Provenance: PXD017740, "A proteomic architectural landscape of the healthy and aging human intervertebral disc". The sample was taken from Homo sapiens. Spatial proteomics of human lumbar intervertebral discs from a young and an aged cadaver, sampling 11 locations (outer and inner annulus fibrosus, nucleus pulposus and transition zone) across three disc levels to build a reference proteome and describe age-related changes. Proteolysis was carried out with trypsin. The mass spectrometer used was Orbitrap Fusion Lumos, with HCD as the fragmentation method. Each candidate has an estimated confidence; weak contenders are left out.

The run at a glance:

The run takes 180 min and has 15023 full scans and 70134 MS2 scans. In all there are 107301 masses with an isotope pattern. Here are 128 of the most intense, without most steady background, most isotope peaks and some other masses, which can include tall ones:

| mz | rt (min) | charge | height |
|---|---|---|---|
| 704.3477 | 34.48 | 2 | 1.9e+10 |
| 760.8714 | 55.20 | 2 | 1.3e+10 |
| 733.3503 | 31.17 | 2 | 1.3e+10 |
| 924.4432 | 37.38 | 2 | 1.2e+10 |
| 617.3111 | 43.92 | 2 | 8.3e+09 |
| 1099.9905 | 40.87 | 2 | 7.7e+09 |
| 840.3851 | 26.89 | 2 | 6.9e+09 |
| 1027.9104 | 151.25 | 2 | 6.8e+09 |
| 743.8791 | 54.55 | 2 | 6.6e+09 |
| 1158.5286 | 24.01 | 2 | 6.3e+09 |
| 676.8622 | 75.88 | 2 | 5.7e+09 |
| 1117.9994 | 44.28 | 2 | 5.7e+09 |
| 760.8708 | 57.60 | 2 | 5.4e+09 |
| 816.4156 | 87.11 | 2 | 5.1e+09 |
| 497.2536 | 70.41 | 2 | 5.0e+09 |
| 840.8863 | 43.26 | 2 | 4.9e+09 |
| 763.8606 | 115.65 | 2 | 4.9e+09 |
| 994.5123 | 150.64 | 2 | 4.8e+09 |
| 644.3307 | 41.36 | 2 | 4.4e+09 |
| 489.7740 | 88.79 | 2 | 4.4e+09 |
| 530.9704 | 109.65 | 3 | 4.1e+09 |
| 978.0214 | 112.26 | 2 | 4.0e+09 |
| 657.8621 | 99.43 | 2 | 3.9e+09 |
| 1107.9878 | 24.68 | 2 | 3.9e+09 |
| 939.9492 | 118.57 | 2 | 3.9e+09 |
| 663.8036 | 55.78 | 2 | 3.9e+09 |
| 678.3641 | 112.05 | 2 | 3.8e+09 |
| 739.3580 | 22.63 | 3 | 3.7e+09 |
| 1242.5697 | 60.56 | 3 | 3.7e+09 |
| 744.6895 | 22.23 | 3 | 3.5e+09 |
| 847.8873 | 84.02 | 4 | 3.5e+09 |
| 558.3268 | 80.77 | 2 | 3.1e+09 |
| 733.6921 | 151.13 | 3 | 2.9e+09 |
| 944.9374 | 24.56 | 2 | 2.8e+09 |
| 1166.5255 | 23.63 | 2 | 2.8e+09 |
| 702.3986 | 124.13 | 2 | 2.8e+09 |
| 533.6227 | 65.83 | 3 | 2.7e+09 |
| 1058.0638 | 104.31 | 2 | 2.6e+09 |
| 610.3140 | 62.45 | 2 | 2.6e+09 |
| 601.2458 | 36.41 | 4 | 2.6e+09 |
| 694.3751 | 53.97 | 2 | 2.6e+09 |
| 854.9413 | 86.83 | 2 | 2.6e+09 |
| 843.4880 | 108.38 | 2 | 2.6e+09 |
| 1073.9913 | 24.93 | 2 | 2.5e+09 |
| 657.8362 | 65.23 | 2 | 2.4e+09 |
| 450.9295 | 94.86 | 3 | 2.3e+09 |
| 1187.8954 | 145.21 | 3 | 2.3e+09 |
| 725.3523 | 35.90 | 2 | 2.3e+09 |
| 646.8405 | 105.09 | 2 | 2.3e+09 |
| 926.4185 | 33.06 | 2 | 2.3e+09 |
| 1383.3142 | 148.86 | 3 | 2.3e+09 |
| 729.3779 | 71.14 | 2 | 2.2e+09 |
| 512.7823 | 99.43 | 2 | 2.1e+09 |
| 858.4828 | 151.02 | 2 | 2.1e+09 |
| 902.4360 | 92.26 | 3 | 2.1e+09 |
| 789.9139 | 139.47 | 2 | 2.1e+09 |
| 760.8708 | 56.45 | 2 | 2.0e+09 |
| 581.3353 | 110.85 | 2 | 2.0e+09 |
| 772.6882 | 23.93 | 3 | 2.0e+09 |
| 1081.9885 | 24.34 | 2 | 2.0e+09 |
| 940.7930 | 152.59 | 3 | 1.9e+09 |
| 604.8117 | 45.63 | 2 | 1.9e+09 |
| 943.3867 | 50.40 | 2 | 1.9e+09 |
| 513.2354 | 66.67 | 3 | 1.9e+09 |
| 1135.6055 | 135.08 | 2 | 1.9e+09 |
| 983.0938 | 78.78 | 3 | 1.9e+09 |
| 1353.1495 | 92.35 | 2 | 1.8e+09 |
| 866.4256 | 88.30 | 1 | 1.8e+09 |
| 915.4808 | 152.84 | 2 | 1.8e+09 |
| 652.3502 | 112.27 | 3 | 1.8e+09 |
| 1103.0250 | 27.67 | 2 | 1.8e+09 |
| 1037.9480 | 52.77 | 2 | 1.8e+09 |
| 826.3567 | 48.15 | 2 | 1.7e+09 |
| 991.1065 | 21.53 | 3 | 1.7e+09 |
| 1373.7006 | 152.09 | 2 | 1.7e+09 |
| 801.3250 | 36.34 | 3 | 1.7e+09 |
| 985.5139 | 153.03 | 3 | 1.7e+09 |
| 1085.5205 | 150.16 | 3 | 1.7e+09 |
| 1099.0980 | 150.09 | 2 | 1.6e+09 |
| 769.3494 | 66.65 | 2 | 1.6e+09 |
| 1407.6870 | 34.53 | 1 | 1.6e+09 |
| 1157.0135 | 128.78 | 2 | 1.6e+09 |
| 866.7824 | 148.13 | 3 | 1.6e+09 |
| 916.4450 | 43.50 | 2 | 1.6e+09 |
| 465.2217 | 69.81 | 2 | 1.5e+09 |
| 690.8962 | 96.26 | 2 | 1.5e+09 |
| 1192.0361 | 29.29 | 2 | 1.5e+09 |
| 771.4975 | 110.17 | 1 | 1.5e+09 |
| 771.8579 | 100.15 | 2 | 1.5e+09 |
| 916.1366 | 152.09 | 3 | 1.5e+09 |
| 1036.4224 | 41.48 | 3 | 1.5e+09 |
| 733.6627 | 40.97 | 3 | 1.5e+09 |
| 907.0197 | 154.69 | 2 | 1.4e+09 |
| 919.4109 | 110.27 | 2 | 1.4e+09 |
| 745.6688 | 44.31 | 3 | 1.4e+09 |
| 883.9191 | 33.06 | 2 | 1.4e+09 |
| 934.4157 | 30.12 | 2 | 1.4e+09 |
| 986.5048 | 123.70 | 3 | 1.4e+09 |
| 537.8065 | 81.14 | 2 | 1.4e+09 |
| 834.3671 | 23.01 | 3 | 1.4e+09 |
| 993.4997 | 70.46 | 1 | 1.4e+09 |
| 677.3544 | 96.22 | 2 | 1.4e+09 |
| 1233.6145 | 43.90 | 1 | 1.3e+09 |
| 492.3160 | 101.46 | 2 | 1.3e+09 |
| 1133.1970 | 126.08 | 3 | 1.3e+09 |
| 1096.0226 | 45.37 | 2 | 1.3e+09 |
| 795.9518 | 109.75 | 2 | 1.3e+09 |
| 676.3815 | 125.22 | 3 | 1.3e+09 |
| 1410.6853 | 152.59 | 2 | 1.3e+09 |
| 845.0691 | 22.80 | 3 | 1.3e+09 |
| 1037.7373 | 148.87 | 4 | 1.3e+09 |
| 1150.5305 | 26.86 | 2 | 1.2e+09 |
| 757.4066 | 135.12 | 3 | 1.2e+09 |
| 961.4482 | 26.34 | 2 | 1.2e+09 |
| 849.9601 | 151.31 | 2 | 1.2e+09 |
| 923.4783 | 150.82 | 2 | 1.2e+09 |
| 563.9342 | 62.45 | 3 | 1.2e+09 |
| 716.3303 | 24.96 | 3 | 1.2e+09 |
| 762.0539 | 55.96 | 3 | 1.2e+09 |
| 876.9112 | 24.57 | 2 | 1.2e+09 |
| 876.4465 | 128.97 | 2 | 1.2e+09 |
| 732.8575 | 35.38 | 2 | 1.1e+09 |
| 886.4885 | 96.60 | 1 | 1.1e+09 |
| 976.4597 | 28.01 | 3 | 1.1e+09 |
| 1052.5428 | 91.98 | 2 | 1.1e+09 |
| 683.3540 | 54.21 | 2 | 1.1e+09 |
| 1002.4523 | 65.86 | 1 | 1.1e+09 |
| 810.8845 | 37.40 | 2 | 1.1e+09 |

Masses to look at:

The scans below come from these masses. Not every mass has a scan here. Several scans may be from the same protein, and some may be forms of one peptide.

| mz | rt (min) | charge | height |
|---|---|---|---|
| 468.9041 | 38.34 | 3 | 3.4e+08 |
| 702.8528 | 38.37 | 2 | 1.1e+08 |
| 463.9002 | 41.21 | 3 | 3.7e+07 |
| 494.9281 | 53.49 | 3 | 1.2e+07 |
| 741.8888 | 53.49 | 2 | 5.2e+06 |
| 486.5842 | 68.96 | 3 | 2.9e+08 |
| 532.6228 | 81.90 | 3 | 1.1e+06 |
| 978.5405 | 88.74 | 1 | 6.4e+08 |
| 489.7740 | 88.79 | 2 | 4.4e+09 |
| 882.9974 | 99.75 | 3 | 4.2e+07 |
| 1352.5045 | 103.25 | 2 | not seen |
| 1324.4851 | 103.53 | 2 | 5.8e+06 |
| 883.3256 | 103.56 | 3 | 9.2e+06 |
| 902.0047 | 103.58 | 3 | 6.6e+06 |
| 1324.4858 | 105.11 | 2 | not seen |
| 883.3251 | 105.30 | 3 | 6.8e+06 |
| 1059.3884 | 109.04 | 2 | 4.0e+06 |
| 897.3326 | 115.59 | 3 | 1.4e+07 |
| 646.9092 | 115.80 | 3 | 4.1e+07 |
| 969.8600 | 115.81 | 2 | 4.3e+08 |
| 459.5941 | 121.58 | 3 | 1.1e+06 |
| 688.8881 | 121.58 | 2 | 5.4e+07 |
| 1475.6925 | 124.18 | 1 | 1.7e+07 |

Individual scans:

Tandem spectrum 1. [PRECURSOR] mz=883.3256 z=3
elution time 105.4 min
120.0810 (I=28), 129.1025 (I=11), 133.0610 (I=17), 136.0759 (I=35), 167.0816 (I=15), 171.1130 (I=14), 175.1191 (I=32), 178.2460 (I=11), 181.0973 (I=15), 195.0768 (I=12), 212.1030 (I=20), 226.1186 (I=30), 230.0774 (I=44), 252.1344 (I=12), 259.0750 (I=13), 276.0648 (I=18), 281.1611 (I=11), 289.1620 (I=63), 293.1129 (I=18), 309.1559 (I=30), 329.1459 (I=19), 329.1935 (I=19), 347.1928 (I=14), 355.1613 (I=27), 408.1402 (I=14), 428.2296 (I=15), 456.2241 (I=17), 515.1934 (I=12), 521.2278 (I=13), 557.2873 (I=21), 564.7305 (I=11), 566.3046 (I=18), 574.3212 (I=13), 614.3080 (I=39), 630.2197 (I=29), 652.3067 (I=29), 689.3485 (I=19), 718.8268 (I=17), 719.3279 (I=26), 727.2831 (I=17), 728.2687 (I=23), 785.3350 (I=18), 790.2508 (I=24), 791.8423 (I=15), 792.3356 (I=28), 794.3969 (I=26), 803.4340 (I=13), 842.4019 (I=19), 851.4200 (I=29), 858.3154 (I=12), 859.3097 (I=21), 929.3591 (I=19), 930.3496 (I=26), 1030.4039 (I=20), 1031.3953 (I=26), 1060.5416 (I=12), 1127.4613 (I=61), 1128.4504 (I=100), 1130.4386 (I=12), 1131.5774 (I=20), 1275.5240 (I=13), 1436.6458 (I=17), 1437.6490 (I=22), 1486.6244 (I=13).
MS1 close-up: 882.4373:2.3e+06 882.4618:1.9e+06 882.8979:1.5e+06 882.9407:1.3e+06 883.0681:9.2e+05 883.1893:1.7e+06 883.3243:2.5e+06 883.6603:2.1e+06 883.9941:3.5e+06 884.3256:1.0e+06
Interpretation: DC(cam)PQEC(cam)DC(cam)PPNFPTAMYC(cam)DN(deam)R (fairly high, 85%)
From: Fibromodulin (FMOD, Q06828)
Ion assignments: 120.0810 -> immonium F; 136.0759 -> immonium Y; 175.1191 -> y1; 276.0648 -> b2; 309.1559 -> internal-PPN; 355.1613 -> internal-PQE; 456.2241 -> internal-PPNF; 515.1934 -> internal-C(cam)PQE; 564.7305 -> y9++; 630.2197 -> b5; 728.2687 -> y5; 790.2508 -> b6; 792.3356 -> y13++; 859.3097 -> y6; 930.3496 -> y7; 1031.3953 -> y8; 1128.4504 -> y9; 1275.5240 -> y10; 1486.6244 -> y12

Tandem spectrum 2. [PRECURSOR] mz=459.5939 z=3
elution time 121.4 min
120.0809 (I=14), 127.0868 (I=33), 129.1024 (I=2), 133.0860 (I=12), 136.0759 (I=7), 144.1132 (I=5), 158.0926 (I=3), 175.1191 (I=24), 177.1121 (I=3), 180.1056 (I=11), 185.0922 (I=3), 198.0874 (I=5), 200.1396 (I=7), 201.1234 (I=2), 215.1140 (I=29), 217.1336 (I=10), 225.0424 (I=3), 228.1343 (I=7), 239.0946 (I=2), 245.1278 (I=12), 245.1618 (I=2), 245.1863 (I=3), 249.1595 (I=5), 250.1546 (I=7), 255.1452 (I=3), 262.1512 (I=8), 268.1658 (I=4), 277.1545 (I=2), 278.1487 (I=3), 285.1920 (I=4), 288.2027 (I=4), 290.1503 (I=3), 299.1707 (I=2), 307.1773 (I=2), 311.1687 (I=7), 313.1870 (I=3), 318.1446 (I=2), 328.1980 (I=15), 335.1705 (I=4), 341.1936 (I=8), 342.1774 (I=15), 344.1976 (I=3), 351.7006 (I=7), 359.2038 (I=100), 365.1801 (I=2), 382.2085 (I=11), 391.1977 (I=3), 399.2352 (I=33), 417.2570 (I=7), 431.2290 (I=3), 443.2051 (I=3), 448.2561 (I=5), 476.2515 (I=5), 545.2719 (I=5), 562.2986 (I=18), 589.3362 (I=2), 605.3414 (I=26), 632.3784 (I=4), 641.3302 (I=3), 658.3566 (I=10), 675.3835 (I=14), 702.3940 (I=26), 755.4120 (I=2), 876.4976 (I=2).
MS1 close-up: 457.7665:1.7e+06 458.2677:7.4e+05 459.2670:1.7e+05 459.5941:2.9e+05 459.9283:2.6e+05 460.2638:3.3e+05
Interpretation: NLK(carb)YLPFVPSR (fairly high, 85%); else (carb)-NLKYLPFVPSR (very low, 5%)
Positional isomers that this scan does not fully resolve.
From: Fibromodulin (FMOD, Q06828)
Ion assignments for the leading candidate: 120.0809 -> immonium F; 136.0759 -> immonium Y; 158.0926 -> y1-NH3; 175.1191 -> y1; 180.1056 -> y3++; 185.0922 -> internal-PS; 200.1396 -> a2; 228.1343 -> b2; 245.1278 -> y2-NH3; 249.1595 -> internal-YL-CO; 262.1512 -> y2; 277.1545 -> internal-YL; 285.1920 -> internal-LK(carb); 307.1773 -> internal-K(carb)Y-CO; 335.1705 -> internal-K(carb)Y; 341.1936 -> y3-H2O; 342.1774 -> y3-NH3; 344.1976 -> internal-PFV; 351.7006 -> y6++; 359.2038 -> y3; 382.2085 -> b3-NH3; 399.2352 -> b3; 431.2290 -> internal-FVPS; 448.2561 -> internal-LK(carb)Y; 545.2719 -> b4-NH3; 562.2986 -> b4; 605.3414 -> y5; 658.3566 -> b5-NH3; 675.3835 -> b5; 702.3940 -> y6; 755.4120 -> b6-NH3

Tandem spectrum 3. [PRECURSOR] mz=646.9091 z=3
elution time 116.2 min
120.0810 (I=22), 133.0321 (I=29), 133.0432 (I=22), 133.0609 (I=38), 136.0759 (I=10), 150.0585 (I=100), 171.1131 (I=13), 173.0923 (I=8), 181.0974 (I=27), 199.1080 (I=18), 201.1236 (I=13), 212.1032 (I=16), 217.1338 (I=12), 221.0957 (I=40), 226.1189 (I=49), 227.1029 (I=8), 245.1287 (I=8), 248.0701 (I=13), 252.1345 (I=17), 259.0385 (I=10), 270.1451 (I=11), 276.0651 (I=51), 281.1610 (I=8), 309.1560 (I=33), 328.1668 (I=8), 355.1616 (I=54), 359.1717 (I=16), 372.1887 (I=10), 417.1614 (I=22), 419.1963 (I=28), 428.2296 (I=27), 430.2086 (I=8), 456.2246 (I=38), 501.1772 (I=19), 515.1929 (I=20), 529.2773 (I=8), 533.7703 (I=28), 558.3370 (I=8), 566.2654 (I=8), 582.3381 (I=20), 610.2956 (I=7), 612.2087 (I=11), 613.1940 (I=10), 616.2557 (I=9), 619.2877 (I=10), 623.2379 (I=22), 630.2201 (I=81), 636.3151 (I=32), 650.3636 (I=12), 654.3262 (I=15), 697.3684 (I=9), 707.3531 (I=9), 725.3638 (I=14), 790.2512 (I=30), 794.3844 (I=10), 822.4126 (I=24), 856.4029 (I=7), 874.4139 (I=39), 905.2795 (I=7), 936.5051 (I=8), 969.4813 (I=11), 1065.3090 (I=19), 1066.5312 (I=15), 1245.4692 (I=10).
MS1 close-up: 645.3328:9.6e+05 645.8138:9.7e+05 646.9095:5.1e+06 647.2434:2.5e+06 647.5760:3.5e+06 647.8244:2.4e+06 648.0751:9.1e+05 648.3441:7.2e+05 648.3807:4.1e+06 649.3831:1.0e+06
Against scan 1, this peptide measures about 709.25 Da lighter. The peaks in common include scan 1's b2, b5 and b6. Moved by the same mass: scan 1's y6 to 150.0585 (y1 here), y7 to 221.0957 (y2 here), y9 to 419.1963 (y4 here), y10 to 566.2654 (y5 here).
Interpretation: DC(cam)PQEC(cam)DC(cam)PPNFPTAM (high, 99%)
From: Fibromodulin (FMOD, Q06828)
Ion assignments: 120.0810 -> immonium F; 133.0432 -> immonium C(cam); 150.0585 -> y1; 221.0957 -> y2; 248.0701 -> a2; 252.1345 -> internal-PTA-H2O; 270.1451 -> internal-PTA; 276.0651 -> b2; 309.1560 -> internal-PPN; 355.1616 -> internal-PQE; 359.1717 -> internal-PNF; 419.1963 -> y4; 456.2246 -> internal-PPNF; 501.1772 -> b4; 515.1929 -> internal-C(cam)PQE; 566.2654 -> y5; 612.2087 -> b5-H2O; 613.1940 -> b5-NH3; 630.2201 -> b5; 654.3262 -> internal-PPNFPT; 790.2512 -> b6; 856.4029 -> y8-H2O; 874.4139 -> y8; 905.2795 -> b7; 1065.3090 -> b8

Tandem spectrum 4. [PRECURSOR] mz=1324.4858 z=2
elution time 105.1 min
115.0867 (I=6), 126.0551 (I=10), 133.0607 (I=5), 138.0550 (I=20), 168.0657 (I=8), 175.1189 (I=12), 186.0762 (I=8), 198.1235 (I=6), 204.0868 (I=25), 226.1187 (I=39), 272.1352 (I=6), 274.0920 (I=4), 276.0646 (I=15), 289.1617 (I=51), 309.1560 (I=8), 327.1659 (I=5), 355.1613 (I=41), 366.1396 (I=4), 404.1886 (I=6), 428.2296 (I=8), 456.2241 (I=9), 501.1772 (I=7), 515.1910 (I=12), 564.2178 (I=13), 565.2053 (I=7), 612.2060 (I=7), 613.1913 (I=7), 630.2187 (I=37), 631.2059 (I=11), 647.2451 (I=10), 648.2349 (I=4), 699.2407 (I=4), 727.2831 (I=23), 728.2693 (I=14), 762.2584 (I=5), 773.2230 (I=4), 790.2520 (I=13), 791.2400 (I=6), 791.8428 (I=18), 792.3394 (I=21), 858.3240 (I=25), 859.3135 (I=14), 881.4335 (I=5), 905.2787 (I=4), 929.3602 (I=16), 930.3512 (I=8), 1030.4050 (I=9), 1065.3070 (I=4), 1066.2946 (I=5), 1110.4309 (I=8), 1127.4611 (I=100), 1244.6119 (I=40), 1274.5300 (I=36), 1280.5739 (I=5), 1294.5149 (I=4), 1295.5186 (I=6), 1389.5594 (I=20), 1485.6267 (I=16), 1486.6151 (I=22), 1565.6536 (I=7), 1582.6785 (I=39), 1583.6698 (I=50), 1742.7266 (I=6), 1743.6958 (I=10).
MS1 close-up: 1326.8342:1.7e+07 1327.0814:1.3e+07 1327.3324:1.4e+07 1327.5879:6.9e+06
Same neutral mass as scan 1, in a different charge state and at about the same time. A modification may sit on another residue here, which would move the fragments between the two sites. Recurring here: scan 1's b2, b5, b6, y1, y12 and y13++.
Interpretation: DC(cam)PQEC(cam)DC(cam)PPN(deam)FPTAMYC(cam)DNR (high, 98%)
From: Fibromodulin (FMOD, Q06828)
Ion assignments: 175.1189 -> y1; 198.1235 -> internal-PQ-CO; 226.1187 -> internal-PQ; 272.1352 -> y2-NH3; 276.0646 -> b2; 289.1617 -> y2; 355.1613 -> internal-PQE; 404.1886 -> y3; 501.1772 -> b4; 515.1910 -> internal-C(cam)PQE; 564.2178 -> y4; 612.2060 -> b5-H2O; 613.1913 -> b5-NH3; 630.2187 -> b5; 727.2831 -> y5; 762.2584 -> a6; 773.2230 -> b6-NH3; 790.2520 -> b6; 792.3394 -> y13++; 858.3240 -> y6; 905.2787 -> b7; 929.3602 -> y7; 1030.4050 -> y8; 1065.3070 -> b8; 1110.4309 -> y9-NH3; 1127.4611 -> y9; 1274.5300 -> y10; 1389.5594 -> y11; 1486.6151 -> y12; 1565.6536 -> y13-H2O; 1583.6698 -> y13; 1743.6958 -> y14

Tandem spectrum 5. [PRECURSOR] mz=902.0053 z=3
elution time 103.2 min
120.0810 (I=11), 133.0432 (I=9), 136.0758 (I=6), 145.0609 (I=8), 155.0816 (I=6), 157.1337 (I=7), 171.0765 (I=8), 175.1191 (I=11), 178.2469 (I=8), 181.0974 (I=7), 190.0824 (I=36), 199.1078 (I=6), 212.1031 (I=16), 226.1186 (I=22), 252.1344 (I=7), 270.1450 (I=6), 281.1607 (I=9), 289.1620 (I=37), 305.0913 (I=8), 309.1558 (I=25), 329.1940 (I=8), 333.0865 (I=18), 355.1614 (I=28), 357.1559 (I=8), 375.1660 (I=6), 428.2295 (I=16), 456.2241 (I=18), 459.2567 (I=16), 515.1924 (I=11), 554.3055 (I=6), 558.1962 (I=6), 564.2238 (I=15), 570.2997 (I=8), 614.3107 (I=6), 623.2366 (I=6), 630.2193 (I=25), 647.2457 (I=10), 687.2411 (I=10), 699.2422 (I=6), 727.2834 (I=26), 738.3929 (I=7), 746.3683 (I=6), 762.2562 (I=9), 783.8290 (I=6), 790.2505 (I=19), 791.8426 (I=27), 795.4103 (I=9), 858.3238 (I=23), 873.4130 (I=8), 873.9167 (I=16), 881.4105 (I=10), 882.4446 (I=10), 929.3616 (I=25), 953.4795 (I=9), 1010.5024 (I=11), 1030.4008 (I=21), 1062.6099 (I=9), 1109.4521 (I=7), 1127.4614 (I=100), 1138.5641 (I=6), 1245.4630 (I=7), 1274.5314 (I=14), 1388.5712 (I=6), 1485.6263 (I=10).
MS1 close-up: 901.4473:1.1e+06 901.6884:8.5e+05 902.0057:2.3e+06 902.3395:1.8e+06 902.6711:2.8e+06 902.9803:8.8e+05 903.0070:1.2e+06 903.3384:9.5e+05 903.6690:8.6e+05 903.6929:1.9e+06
Against scan 4, the neutral mass is about 56.04 Da heavier. Recurring here: that scan's y2, y4, y5, y6, y7, y8, y9 and y10.
Interpretation: (cam)-DC(cam)PQEC(cam)DC(cam)PPNFPTAMYC(cam)DNR (fairly high, 90%)
From: Fibromodulin (FMOD, Q06828)
Ion assignments: 120.0810 -> immonium F; 133.0432 -> immonium C(cam); 136.0758 -> immonium Y; 145.0609 -> a1; 175.1191 -> y1; 181.0974 -> internal-PT-H2O; 199.1078 -> internal-PT; 212.1031 -> internal-PN; 226.1186 -> internal-PQ; 252.1344 -> internal-PTA-H2O; 270.1450 -> internal-PTA; 289.1620 -> y2; 305.0913 -> a2; 309.1558 -> internal-PPN; 333.0865 -> b2; 355.1614 -> internal-PQE; 456.2241 -> internal-PPNF; 515.1924 -> internal-C(cam)PQE; 558.1962 -> b4; 564.2238 -> y4; 630.2193 -> internal-PQEC(cam)D; 687.2411 -> b5; 727.2834 -> y5; 790.2505 -> internal-PQEC(cam)DC(cam); 791.8426 -> y13++; 858.3238 -> y6; 929.3616 -> y7; 1030.4008 -> y8; 1109.4521 -> y9-H2O; 1127.4614 -> y9; 1274.5314 -> y10; 1388.5712 -> y11; 1485.6263 -> y12

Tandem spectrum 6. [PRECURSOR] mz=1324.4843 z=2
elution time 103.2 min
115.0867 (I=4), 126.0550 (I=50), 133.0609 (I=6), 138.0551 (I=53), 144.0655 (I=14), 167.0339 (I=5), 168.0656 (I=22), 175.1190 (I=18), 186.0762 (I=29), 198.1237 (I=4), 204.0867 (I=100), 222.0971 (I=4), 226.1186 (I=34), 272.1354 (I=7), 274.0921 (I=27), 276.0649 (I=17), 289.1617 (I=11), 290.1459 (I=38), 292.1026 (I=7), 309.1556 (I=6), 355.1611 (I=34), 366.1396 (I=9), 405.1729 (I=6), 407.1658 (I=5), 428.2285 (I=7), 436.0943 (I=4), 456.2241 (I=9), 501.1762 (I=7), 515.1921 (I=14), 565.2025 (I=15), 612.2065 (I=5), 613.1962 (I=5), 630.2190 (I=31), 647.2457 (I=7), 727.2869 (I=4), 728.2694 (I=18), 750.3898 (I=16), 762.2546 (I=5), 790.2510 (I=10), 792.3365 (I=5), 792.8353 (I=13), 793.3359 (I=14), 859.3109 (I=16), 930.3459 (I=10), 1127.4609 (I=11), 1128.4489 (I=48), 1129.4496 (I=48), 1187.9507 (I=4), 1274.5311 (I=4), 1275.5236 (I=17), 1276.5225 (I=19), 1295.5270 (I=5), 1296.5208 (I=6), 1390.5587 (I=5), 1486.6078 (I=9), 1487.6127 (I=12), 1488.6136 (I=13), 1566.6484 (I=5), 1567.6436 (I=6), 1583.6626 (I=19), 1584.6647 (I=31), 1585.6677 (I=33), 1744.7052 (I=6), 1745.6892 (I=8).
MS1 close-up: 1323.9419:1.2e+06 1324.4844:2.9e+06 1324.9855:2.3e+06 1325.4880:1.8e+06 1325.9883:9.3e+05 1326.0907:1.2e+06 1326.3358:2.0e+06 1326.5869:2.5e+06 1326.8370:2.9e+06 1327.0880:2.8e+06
Same neutral mass as scan 1, in a different charge state, but 2 min earlier. The peaks in common include that scan's y1, y5, y6, y7, y9, y10, y12 and y13++.
Interpretation: DC(cam)PQEC(cam)DC(cam)PPNFPTAMYC(cam)DN(deam)R (high, 99%)
From: Fibromodulin (FMOD, Q06828)
Ion assignments: 175.1190 -> y1; 272.1354 -> y2-H2O; 276.0649 -> b2; 290.1459 -> y2; 309.1556 -> internal-PPN; 355.1611 -> internal-PQE; 405.1729 -> y3; 436.0943 -> internal-C(cam)DC(cam); 456.2241 -> internal-PPNF; 501.1762 -> b4; 515.1921 -> internal-C(cam)PQE; 565.2025 -> y4; 612.2065 -> b5-H2O; 613.1962 -> b5-NH3; 630.2190 -> b5; 728.2694 -> y5; 762.2546 -> a6; 790.2510 -> b6; 792.3365 -> y13++; 859.3109 -> y6; 930.3459 -> y7; 1128.4489 -> y9; 1129.4496 -> y9 13C; 1275.5236 -> y10; 1276.5225 -> y10 13C; 1486.6078 -> y12; 1487.6127 -> y12 13C; 1488.6136 -> y12 13C2; 1566.6484 -> y13-NH3; 1567.6436 -> y13-NH3 13C; 1583.6626 -> y13; 1584.6647 -> y13 13C; 1585.6677 -> y13 13C2

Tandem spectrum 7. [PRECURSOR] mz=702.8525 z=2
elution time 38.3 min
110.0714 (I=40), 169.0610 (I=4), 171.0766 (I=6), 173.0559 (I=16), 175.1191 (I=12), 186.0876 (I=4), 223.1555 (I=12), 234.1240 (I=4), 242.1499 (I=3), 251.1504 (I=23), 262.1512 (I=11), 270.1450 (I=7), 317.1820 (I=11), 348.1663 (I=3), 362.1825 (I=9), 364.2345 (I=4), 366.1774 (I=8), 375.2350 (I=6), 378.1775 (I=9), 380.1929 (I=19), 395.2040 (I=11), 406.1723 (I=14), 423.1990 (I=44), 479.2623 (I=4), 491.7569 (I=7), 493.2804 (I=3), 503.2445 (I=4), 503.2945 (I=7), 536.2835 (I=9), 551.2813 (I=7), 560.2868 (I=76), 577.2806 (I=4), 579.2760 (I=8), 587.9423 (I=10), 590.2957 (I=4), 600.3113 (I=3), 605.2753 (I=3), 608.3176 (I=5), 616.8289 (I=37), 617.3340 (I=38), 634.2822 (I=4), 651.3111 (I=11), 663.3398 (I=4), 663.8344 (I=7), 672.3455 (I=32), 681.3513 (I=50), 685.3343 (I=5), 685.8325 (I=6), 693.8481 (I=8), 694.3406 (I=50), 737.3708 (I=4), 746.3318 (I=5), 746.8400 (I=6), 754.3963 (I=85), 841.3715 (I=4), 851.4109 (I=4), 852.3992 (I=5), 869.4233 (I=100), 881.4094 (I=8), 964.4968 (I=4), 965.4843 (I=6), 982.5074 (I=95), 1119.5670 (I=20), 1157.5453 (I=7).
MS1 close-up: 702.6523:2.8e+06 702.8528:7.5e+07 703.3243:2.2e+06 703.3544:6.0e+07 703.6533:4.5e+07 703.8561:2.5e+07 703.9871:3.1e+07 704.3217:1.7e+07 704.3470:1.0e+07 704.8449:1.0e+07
Interpretation: (carb)-ELHLDHNQISR (fairly high, 90%)
From: Fibromodulin (FMOD, Q06828)
Ion assignments: 110.0714 -> immonium H; 173.0559 -> b1; 175.1191 -> y1; 223.1555 -> internal-LH-CO; 242.1499 -> internal-QI; 251.1504 -> internal-LH; 262.1512 -> y2; 364.2345 -> internal-LHL; 366.1774 -> internal-HLD; 375.2350 -> y3; 395.2040 -> a3; 423.1990 -> b3; 479.2623 -> internal-LHLD; 491.7569 -> y8++; 503.2945 -> y4; 536.2835 -> b4; 551.2813 -> y9-H2O++; 560.2868 -> y9++; 600.3113 -> y5-NH3; 608.3176 -> y10-NH3++; 616.8289 -> y10++; 617.3340 -> y5; 651.3111 -> b5; 693.8481 -> parent-H2O++; 694.3406 -> parent-NH3++; 737.3708 -> y6-NH3; 754.3963 -> y6; 851.4109 -> y7-H2O; 852.3992 -> y7-NH3; 869.4233 -> y7; 964.4968 -> y8-H2O; 965.4843 -> y8-NH3; 982.5074 -> y8; 1119.5670 -> y9

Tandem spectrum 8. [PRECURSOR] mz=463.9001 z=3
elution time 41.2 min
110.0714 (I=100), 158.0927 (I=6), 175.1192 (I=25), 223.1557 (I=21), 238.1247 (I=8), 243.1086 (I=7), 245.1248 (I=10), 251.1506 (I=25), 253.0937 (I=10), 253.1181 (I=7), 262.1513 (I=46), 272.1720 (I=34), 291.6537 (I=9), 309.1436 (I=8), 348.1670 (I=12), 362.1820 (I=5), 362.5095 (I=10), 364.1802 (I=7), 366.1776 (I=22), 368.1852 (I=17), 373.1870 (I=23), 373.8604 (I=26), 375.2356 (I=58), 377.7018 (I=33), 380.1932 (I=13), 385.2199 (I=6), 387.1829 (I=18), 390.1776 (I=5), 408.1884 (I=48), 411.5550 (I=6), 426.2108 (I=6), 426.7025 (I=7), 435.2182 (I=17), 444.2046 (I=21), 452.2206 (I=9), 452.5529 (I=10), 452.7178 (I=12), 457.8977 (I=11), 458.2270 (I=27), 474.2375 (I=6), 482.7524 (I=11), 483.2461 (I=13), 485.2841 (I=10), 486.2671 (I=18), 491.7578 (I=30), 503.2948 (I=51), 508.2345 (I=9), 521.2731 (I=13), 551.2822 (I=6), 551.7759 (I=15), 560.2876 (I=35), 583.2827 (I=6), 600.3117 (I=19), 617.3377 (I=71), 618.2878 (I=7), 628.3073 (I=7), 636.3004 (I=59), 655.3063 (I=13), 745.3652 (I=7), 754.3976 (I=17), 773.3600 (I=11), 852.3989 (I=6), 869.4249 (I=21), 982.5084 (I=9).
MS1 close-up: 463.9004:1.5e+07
Compared with scan 7, this peptide measures about 15.01 Da lighter. Recurring here: that scan's y3, y4, y5, y6, y7, y8, y8++ and y9++. Shifted by that mass: that scan's b3 to 408.1884, b4 to 521.2731, b5 to 636.3004.
Interpretation: (fo)-ELHLDHNQISR (fairly high, 90%)
From: Fibromodulin (FMOD, Q06828)
Ion assignments: 110.0714 -> immonium H; 158.0927 -> y1-NH3; 175.1192 -> y1; 223.1557 -> internal-LH-CO; 243.1086 -> internal-NQ; 245.1248 -> y2-NH3; 251.1506 -> internal-LH; 253.0937 -> internal-DH; 253.1181 -> b2-H2O; 262.1513 -> y2; 366.1776 -> internal-HLD; 373.8604 -> y9+++; 375.2356 -> y3; 377.7018 -> y6++; 380.1932 -> a3; 387.1829 -> b6++; 390.1776 -> b3-H2O; 408.1884 -> b3; 411.5550 -> y10+++; 426.2108 -> y7-H2O++; 426.7025 -> y7-NH3++; 435.2182 -> y7++; 444.2046 -> b7++; 457.8977 -> parent-H2O+++; 458.2270 -> parent-NH3+++; 482.7524 -> y8-H2O++; 483.2461 -> y8-NH3++; 485.2841 -> y4-H2O; 486.2671 -> y4-NH3; 491.7578 -> y8++; 503.2948 -> y4; 508.2345 -> b8++; 521.2731 -> b4; 551.2822 -> y9-H2O++; 551.7759 -> y9-NH3++; 560.2876 -> y9++; 600.3117 -> y5-NH3; 617.3377 -> y5; 618.2878 -> b5-H2O; 636.3004 -> b5; 745.3652 -> a6; 754.3976 -> y6; 773.3600 -> b6; 852.3989 -> y7-NH3; 869.4249 -> y7; 982.5084 -> y8

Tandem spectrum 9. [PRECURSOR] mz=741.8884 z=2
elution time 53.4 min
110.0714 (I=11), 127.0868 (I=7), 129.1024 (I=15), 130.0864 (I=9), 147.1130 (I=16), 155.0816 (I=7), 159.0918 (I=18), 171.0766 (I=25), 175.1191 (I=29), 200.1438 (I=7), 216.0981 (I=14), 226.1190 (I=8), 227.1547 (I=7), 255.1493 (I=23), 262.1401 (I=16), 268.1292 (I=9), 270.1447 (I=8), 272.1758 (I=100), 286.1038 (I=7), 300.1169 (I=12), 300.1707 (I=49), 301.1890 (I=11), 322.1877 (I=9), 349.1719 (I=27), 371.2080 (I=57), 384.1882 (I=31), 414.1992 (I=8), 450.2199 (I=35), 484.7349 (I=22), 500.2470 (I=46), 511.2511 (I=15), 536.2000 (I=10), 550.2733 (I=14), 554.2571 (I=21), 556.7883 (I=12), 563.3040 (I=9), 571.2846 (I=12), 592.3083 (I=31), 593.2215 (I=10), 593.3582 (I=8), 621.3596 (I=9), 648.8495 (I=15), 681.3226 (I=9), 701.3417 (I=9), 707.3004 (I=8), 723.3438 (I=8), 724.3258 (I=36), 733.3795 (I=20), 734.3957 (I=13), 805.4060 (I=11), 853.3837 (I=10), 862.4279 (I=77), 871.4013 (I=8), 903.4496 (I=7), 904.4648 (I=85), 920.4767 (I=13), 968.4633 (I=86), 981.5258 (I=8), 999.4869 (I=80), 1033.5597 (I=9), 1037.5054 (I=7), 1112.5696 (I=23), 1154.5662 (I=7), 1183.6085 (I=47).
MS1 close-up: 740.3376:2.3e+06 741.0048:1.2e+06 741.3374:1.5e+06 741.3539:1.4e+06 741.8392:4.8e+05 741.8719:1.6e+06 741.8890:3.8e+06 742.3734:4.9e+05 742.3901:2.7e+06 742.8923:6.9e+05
Interpretation: WIALHGNQITSDK (high, 99%)
From: Fibromodulin (FMOD, Q06828)
Ion assignments: 110.0714 -> immonium H; 129.1024 -> y1-H2O; 130.0864 -> y1-NH3; 147.1130 -> y1; 159.0918 -> immonium W; 262.1401 -> y2; 272.1758 -> a2; 300.1707 -> b2; 322.1877 -> internal-ALH; 349.1719 -> y3; 371.2080 -> b3; 450.2199 -> y4; 500.2470 -> y9++; 556.7883 -> y10++; 563.3040 -> y5; 592.3083 -> y11++; 648.8495 -> y12++; 733.3795 -> parent-NH3++; 805.4060 -> y7; 862.4279 -> y8; 903.4496 -> b8-NH3; 920.4767 -> b8; 999.4869 -> y9; 1033.5597 -> b9; 1112.5696 -> y10; 1183.6085 -> y11

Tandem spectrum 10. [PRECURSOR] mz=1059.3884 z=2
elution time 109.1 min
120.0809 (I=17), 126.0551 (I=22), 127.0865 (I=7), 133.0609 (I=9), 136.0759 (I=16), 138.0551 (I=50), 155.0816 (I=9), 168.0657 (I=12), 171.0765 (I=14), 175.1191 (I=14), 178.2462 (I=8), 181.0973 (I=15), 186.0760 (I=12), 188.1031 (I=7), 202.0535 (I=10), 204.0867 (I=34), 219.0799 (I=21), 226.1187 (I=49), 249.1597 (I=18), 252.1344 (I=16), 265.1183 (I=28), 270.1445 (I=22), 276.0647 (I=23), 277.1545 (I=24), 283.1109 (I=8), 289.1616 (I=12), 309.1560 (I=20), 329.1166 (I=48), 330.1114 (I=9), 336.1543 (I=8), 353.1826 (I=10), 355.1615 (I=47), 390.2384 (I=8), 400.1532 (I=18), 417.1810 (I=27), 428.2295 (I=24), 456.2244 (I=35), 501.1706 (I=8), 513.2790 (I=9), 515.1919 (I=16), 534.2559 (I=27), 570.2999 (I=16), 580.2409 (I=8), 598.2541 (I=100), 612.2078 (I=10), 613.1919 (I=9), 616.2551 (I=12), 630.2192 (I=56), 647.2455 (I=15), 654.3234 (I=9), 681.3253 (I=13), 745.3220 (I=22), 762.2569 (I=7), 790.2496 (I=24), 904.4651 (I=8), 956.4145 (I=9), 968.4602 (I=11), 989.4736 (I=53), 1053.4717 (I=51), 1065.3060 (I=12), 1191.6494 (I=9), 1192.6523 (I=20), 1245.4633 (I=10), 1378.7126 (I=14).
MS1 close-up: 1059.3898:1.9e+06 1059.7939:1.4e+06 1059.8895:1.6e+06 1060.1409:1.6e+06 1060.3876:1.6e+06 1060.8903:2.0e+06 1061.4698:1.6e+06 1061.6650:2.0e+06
Against scan 3, this peptide measures about 179.06 Da heavier. Shared peaks include scan 3's b2, b4, b5, b6 and b8. Moved by the same mass: scan 3's y1 to 329.1166 (y2 here), y2 to 400.1532 (y3 here), y4 to 598.2541 (y5 here), y5 to 745.3220 (y6 here), y8 to 1053.4717 (y9 here).
Interpretation: DC(cam)PQEC(cam)DC(cam)PPNFPTAM(ox)Y (high, 99%)
From: Fibromodulin (FMOD, Q06828)
Ion assignments: 120.0809 -> immonium F; 136.0759 -> immonium Y; 252.1344 -> internal-PTA-H2O; 265.1183 -> y2-CH4SO; 270.1445 -> internal-PTA; 276.0647 -> b2; 309.1560 -> internal-PPN; 329.1166 -> y2; 336.1543 -> y3-CH4SO; 355.1615 -> internal-PQE; 400.1532 -> y3; 417.1810 -> internal-PTAM(ox); 456.2244 -> internal-PPNF; 501.1706 -> b4; 515.1919 -> internal-C(cam)PQE; 534.2559 -> y5-CH4SO; 580.2409 -> y5-H2O; 598.2541 -> y5; 612.2078 -> b5-H2O; 613.1919 -> b5-NH3; 630.2192 -> b5; 654.3234 -> internal-PPNFPT; 681.3253 -> y6-CH4SO; 745.3220 -> y6; 762.2569 -> a6; 790.2496 -> b6; 956.4145 -> y8; 989.4736 -> y9-CH4SO; 1053.4717 -> y9; 1065.3060 -> b8

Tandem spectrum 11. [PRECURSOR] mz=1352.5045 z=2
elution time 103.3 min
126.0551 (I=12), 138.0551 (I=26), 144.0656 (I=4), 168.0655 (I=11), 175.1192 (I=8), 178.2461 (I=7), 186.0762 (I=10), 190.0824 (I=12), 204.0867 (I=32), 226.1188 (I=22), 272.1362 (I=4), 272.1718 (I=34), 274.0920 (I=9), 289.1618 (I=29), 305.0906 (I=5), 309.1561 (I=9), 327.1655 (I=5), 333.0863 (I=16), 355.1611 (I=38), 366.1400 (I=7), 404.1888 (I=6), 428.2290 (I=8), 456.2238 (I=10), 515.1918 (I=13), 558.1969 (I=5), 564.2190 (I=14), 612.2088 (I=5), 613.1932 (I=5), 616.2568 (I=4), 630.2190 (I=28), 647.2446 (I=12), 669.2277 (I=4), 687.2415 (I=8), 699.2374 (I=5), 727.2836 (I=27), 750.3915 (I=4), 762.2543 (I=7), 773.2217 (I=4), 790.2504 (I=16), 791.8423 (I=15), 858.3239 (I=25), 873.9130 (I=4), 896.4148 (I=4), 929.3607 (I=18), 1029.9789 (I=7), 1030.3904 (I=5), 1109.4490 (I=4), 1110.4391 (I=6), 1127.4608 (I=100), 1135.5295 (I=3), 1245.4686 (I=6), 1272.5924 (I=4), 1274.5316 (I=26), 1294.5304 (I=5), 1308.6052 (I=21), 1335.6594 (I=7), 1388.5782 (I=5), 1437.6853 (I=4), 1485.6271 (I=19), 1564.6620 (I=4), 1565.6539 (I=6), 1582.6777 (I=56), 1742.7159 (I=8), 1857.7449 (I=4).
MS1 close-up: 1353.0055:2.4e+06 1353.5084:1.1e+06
The same neutral mass as scan 5, in a different charge state and at about the same time. Recurring here: scan 5's y5, y6, y7, y9, y10, y11, y12 and y13++.
Interpretation: (cam)-DC(cam)PQEC(cam)DC(cam)PPNFPTAMYC(cam)DNR (fairly high, 85%)
From: Fibromodulin (FMOD, Q06828)
Ion assignments: 175.1192 -> y1; 226.1188 -> internal-PQ; 272.1362 -> y2-NH3; 289.1618 -> y2; 305.0906 -> a2; 309.1561 -> internal-PPN; 333.0863 -> b2; 355.1611 -> internal-PQE; 404.1888 -> y3; 456.2238 -> internal-PPNF; 515.1918 -> internal-C(cam)PQE; 558.1969 -> b4; 564.2190 -> y4; 630.2190 -> internal-PQEC(cam)D; 669.2277 -> b5-H2O; 687.2415 -> b5; 727.2836 -> y5; 790.2504 -> internal-PQEC(cam)DC(cam); 791.8423 -> y13++; 858.3239 -> y6; 929.3607 -> y7; 1109.4490 -> y9-H2O; 1110.4391 -> y9-NH3; 1127.4608 -> y9; 1274.5316 -> y10; 1388.5782 -> y11; 1485.6271 -> y12; 1564.6620 -> y13-H2O; 1565.6539 -> y13-NH3; 1582.6777 -> y13; 1742.7159 -> y14; 1857.7449 -> y15

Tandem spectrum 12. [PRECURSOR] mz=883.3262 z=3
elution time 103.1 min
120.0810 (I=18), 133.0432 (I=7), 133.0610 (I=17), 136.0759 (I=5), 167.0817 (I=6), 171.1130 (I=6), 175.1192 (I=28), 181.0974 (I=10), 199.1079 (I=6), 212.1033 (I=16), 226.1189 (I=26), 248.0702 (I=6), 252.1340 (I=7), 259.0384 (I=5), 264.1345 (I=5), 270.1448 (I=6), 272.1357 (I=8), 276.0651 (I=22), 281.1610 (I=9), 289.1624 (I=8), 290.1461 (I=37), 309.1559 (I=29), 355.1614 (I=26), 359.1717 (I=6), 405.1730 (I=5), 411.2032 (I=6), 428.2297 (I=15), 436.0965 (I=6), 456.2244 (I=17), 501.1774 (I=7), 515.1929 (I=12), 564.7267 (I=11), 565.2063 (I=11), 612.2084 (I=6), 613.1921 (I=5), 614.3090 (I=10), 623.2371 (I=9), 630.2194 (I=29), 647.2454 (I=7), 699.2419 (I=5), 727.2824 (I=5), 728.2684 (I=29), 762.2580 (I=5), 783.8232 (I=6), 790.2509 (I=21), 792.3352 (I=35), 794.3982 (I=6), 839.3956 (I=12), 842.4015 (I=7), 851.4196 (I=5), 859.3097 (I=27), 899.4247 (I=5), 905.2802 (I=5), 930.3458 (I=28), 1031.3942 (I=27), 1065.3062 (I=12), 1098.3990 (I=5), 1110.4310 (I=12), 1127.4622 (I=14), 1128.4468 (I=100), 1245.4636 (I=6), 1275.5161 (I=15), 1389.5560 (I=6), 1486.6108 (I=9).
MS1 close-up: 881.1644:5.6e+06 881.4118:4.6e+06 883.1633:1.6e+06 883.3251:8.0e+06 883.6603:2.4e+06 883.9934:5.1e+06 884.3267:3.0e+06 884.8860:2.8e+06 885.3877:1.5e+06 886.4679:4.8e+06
Same neutral mass as scan 4, in a different charge state, but 2 min earlier. A modification may sit on another residue here, which would move the fragments between the two sites. Shared peaks include that scan's b5, b6, b7, b8, y1, y11, y12 and y13++.
Interpretation: DC(cam)PQEC(cam)DC(cam)PPNFPTAMYC(cam)DN(deam)R (high, 98%)
From: Fibromodulin (FMOD, Q06828)
Ion assignments: 120.0810 -> immonium F; 133.0432 -> immonium C(cam); 136.0759 -> immonium Y; 171.1130 -> internal-PT-CO; 175.1192 -> y1; 181.0974 -> internal-PT-H2O; 199.1079 -> internal-PT; 212.1033 -> internal-PN; 226.1189 -> internal-PQ; 248.0702 -> a2; 252.1340 -> internal-PTA-H2O; 270.1448 -> internal-PTA; 272.1357 -> y2-H2O; 276.0651 -> b2; 290.1461 -> y2; 309.1559 -> internal-PPN; 355.1614 -> internal-PQE; 359.1717 -> internal-PNF; 405.1730 -> y3; 436.0965 -> internal-C(cam)DC(cam); 456.2244 -> internal-PPNF; 501.1774 -> b4; 515.1929 -> internal-C(cam)PQE; 564.7267 -> y9++; 565.2063 -> y4; 612.2084 -> b5-H2O; 613.1921 -> b5-NH3; 630.2194 -> b5; 728.2684 -> y5; 762.2580 -> a6; 783.8232 -> y13-NH3++; 790.2509 -> b6; 792.3352 -> y13++; 859.3097 -> y6; 905.2802 -> b7; 930.3458 -> y7; 1031.3942 -> y8; 1065.3062 -> b8; 1110.4310 -> y9-H2O; 1128.4468 -> y9; 1275.5161 -> y10; 1389.5560 -> y11; 1486.6108 -> y12

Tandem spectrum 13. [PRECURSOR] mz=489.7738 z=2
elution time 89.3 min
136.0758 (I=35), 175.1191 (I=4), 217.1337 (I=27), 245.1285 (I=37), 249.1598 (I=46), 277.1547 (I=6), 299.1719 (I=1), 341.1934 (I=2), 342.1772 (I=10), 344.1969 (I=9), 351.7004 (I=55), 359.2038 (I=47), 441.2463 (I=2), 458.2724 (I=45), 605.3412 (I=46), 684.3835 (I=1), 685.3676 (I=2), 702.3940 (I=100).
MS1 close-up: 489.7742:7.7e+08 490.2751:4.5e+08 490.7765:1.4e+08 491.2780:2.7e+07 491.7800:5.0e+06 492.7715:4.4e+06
Against scan 2, this peptide measures about 398.23 Da lighter. The peaks in common include scan 2's y1, y3, y5, y6 and y6++. Moved by the same mass: that scan's b5 to 277.1547 (b2 here).
Interpretation: YLPFVPSR (high, 99%)
From: Fibromodulin (FMOD, Q06828)
Ion assignments: 136.0758 -> immonium Y; 175.1191 -> y1; 217.1337 -> internal-PF-CO; 245.1285 -> internal-PF; 249.1598 -> a2; 277.1547 -> b2; 341.1934 -> y3-H2O; 342.1772 -> y3-NH3; 344.1969 -> internal-PFV; 351.7004 -> y6++; 359.2038 -> y3; 441.2463 -> y4-NH3; 458.2724 -> y4; 605.3412 -> y5; 684.3835 -> y6-H2O; 685.3676 -> y6-NH3; 702.3940 -> y6

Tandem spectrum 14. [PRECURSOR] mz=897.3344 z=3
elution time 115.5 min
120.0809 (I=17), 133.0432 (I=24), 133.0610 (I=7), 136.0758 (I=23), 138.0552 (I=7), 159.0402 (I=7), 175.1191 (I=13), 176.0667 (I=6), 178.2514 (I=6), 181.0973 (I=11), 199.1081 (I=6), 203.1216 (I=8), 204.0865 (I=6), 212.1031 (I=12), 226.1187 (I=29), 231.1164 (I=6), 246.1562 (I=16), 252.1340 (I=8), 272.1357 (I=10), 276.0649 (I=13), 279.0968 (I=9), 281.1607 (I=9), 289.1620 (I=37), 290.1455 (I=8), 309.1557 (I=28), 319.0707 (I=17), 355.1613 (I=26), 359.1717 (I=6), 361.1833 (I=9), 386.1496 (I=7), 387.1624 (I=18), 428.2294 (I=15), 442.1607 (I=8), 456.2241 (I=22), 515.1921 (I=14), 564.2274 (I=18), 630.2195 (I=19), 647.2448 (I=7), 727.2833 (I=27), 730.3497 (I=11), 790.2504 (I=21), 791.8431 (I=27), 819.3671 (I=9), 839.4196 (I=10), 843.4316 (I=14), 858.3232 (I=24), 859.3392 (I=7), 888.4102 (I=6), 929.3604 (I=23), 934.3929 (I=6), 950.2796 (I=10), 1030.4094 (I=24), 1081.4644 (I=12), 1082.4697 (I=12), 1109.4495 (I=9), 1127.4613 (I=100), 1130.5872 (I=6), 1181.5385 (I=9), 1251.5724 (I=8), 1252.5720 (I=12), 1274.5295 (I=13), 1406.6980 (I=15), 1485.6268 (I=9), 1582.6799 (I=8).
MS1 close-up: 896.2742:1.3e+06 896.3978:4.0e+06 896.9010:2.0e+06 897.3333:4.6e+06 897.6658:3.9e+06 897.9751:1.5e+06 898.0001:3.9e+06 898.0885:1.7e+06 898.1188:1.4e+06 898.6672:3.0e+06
Compared with scan 5, the neutral mass is about 14.01 Da lighter. The peaks in common include scan 5's y5, y6, y7, y8, y9, y10, y12 and y13++. Moved by the same mass: that scan's b2 to 319.0707.
Interpretation: (carb)-DC(cam)PQEC(cam)DC(cam)PPNFPTAMYC(cam)DNR (medium, 70%)
From: Fibromodulin (FMOD, Q06828), if the peptide is right
Ion assignments: 120.0809 -> immonium F; 133.0432 -> immonium C(cam); 136.0758 -> immonium Y; 159.0402 -> b1; 175.1191 -> y1; 181.0973 -> internal-PT-H2O; 199.1081 -> internal-PT; 212.1031 -> internal-PN; 226.1187 -> internal-PQ; 272.1357 -> y2-NH3; 276.0649 -> internal-C(cam)D; 289.1620 -> y2; 309.1557 -> internal-PPN; 319.0707 -> b2; 355.1613 -> internal-PQE; 359.1717 -> internal-PNF; 386.1496 -> internal-C(cam)PQ; 387.1624 -> y3-NH3; 456.2241 -> internal-PPNF; 515.1921 -> internal-C(cam)PQE; 630.2195 -> internal-PQEC(cam)D; 727.2833 -> y5; 790.2504 -> internal-PQEC(cam)DC(cam); 791.8431 -> y13++; 858.3232 -> y6; 929.3604 -> y7; 1030.4094 -> y8; 1109.4495 -> y9-H2O; 1127.4613 -> y9; 1274.5295 -> y10; 1485.6268 -> y12; 1582.6799 -> y13

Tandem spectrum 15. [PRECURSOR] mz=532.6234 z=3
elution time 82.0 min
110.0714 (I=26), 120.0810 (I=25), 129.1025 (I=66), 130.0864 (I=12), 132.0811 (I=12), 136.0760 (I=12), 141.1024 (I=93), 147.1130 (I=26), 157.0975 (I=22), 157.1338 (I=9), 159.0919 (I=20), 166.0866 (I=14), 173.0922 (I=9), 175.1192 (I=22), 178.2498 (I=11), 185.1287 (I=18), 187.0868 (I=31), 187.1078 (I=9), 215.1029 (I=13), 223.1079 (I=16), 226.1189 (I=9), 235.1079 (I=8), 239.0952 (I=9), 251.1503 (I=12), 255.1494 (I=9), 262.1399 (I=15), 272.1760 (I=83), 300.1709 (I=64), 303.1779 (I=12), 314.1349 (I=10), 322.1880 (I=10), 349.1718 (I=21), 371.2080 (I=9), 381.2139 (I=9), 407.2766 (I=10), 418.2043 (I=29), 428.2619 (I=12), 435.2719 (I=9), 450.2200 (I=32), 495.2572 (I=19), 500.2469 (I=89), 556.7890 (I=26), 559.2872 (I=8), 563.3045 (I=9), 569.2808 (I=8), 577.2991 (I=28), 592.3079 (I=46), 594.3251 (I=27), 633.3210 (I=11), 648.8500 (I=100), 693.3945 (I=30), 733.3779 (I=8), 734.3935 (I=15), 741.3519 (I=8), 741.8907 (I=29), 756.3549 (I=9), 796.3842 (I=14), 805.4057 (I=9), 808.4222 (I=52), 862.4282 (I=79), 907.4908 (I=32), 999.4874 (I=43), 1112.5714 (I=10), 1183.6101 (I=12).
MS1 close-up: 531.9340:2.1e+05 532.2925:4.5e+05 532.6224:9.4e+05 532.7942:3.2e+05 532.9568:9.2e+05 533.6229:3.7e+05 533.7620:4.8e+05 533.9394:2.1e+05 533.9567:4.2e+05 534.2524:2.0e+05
Compared with scan 9, this peptide measures about 113.09 Da heavier. The peaks in common include scan 9's y8, y9, y9++, y10, y10++, y11, y11++ and y12++.
Interpretation: LWIALHGNQITSDK (high, 99%)
From: Fibromodulin (FMOD, Q06828)
Ion assignments: 110.0714 -> immonium H; 129.1025 -> y1-H2O; 130.0864 -> y1-NH3; 147.1130 -> y1; 157.1338 -> internal-IA-CO; 159.0919 -> immonium W; 166.0866 -> y3-H2O++; 185.1287 -> internal-IA; 251.1503 -> internal-LH; 262.1399 -> y2; 272.1760 -> a2; 300.1709 -> b2; 322.1880 -> internal-ALH; 349.1718 -> y3; 371.2080 -> internal-WIA; 435.2719 -> internal-IALH; 450.2200 -> y4; 500.2469 -> y9++; 556.7890 -> y10++; 563.3045 -> y5; 592.3079 -> y11++; 648.8500 -> y12++; 733.3779 -> y13-NH3++; 741.8907 -> y13++; 805.4057 -> y7; 862.4282 -> y8; 999.4874 -> y9; 1112.5714 -> y10; 1183.6101 -> y11

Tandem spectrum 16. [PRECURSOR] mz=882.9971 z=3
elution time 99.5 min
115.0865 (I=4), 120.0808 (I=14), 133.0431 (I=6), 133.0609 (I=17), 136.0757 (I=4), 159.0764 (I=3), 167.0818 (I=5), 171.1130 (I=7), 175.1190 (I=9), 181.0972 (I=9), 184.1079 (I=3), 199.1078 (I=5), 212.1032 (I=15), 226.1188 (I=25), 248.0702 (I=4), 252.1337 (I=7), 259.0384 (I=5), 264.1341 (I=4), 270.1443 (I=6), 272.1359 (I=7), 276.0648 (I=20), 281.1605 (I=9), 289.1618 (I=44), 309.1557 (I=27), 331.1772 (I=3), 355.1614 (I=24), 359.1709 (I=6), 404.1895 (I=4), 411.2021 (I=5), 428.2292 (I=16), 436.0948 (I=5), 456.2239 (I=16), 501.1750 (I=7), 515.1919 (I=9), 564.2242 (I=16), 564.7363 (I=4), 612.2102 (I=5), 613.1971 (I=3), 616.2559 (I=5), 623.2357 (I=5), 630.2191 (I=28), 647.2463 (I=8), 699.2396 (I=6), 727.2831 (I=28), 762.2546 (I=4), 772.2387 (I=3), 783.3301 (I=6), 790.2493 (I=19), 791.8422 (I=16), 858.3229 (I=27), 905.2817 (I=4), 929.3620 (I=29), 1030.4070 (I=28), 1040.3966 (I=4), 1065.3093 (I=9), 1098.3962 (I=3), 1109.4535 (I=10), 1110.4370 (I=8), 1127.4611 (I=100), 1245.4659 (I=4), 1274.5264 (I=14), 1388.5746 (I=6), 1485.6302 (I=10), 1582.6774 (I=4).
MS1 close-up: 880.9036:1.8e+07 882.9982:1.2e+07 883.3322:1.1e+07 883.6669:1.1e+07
Relative to scan 5, the neutral mass is about 57.02 Da lighter. The peaks in common include that scan's y6, y7, y8, y9, y10, y11, y12 and y13++. Moved by the same mass: that scan's b2 to 276.0648, b4 to 501.1750, b5 to 630.2191.
Interpretation: DC(cam)PQEC(cam)DC(cam)PPNFPTAMYC(cam)DNR (high, 99%)
From: Fibromodulin (FMOD, Q06828)
Ion assignments: 120.0808 -> immonium F; 133.0431 -> immonium C(cam); 136.0757 -> immonium Y; 171.1130 -> internal-PT-CO; 175.1190 -> y1; 181.0972 -> internal-PT-H2O; 184.1079 -> internal-PN-CO; 199.1078 -> internal-PT; 212.1032 -> internal-PN; 226.1188 -> internal-PQ; 248.0702 -> a2; 252.1337 -> internal-PTA-H2O; 270.1443 -> internal-PTA; 272.1359 -> y2-NH3; 276.0648 -> b2; 289.1618 -> y2; 309.1557 -> internal-PPN; 355.1614 -> internal-PQE; 359.1709 -> internal-PNF; 404.1895 -> y3; 436.0948 -> internal-C(cam)DC(cam); 456.2239 -> internal-PPNF; 501.1750 -> b4; 515.1919 -> internal-C(cam)PQE; 564.2242 -> y4; 612.2102 -> b5-H2O; 613.1971 -> b5-NH3; 630.2191 -> b5; 727.2831 -> y5; 762.2546 -> a6; 772.2387 -> b6-H2O; 783.3301 -> y13-NH3++; 790.2493 -> b6; 791.8422 -> y13++; 858.3229 -> y6; 905.2817 -> b7; 929.3620 -> y7; 1030.4070 -> y8; 1065.3093 -> b8; 1109.4535 -> y9-H2O; 1110.4370 -> y9-NH3; 1127.4611 -> y9; 1274.5264 -> y10; 1388.5746 -> y11; 1485.6302 -> y12; 1582.6774 -> y13

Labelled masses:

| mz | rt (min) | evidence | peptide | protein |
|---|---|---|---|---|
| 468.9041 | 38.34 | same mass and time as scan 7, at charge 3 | (carb)-ELHLDHNQISR | FMOD |
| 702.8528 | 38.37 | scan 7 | (carb)-ELHLDHNQISR | FMOD |
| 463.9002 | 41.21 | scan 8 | (fo)-ELHLDHNQISR | FMOD |
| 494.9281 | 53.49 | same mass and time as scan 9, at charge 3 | WIALHGNQITSDK | FMOD |
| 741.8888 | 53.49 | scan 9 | WIALHGNQITSDK | FMOD |
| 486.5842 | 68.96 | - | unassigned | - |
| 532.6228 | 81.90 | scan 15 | LWIALHGNQITSDK | FMOD |
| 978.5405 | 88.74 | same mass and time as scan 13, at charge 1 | YLPFVPSR | FMOD |
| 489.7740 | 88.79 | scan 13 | YLPFVPSR | FMOD |
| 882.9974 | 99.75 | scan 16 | DC(cam)PQEC(cam)DC(cam)PPNFPTAMYC(cam)DNR | FMOD |
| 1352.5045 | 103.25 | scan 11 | (cam)-DC(cam)PQEC(cam)DC(cam)PPNFPTAMYC(cam)DNR | FMOD |
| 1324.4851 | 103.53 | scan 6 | DC(cam)PQEC(cam)DC(cam)PPNFPTAMYC(cam)DN(deam)R | FMOD |
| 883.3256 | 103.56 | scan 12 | DC(cam)PQEC(cam)DC(cam)PPNFPTAMYC(cam)DN(deam)R | FMOD |
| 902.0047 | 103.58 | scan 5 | (cam)-DC(cam)PQEC(cam)DC(cam)PPNFPTAMYC(cam)DNR | FMOD |
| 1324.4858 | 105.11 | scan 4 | DC(cam)PQEC(cam)DC(cam)PPN(deam)FPTAMYC(cam)DNR | FMOD |
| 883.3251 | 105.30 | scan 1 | DC(cam)PQEC(cam)DC(cam)PPNFPTAMYC(cam)DN(deam)R | FMOD |
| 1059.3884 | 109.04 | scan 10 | DC(cam)PQEC(cam)DC(cam)PPNFPTAM(ox)Y | FMOD |
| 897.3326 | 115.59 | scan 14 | (carb)-DC(cam)PQEC(cam)DC(cam)PPNFPTAMYC(cam)DNR (uncertain) | FMOD, if the peptide is right |
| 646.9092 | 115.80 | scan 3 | DC(cam)PQEC(cam)DC(cam)PPNFPTAM | FMOD |
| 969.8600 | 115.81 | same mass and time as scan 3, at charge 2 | DC(cam)PQEC(cam)DC(cam)PPNFPTAM | FMOD |
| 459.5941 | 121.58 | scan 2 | NLK(carb)YLPFVPSR (site uncertain) | FMOD |
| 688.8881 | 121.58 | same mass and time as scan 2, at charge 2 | NLK(carb)YLPFVPSR (site uncertain) | FMOD |
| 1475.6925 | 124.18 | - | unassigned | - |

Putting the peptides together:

- Scans 1, 2, 3, 4, 5, 6, 7, 8, 9, 10, 11, 12, 13, 15 and 16: 8 peptides of Fibromodulin (FMOD, Q06828). These scans cover residues 75-106, 132-145 and 180-190 of its 376 residues. Scan 14 may belong here too.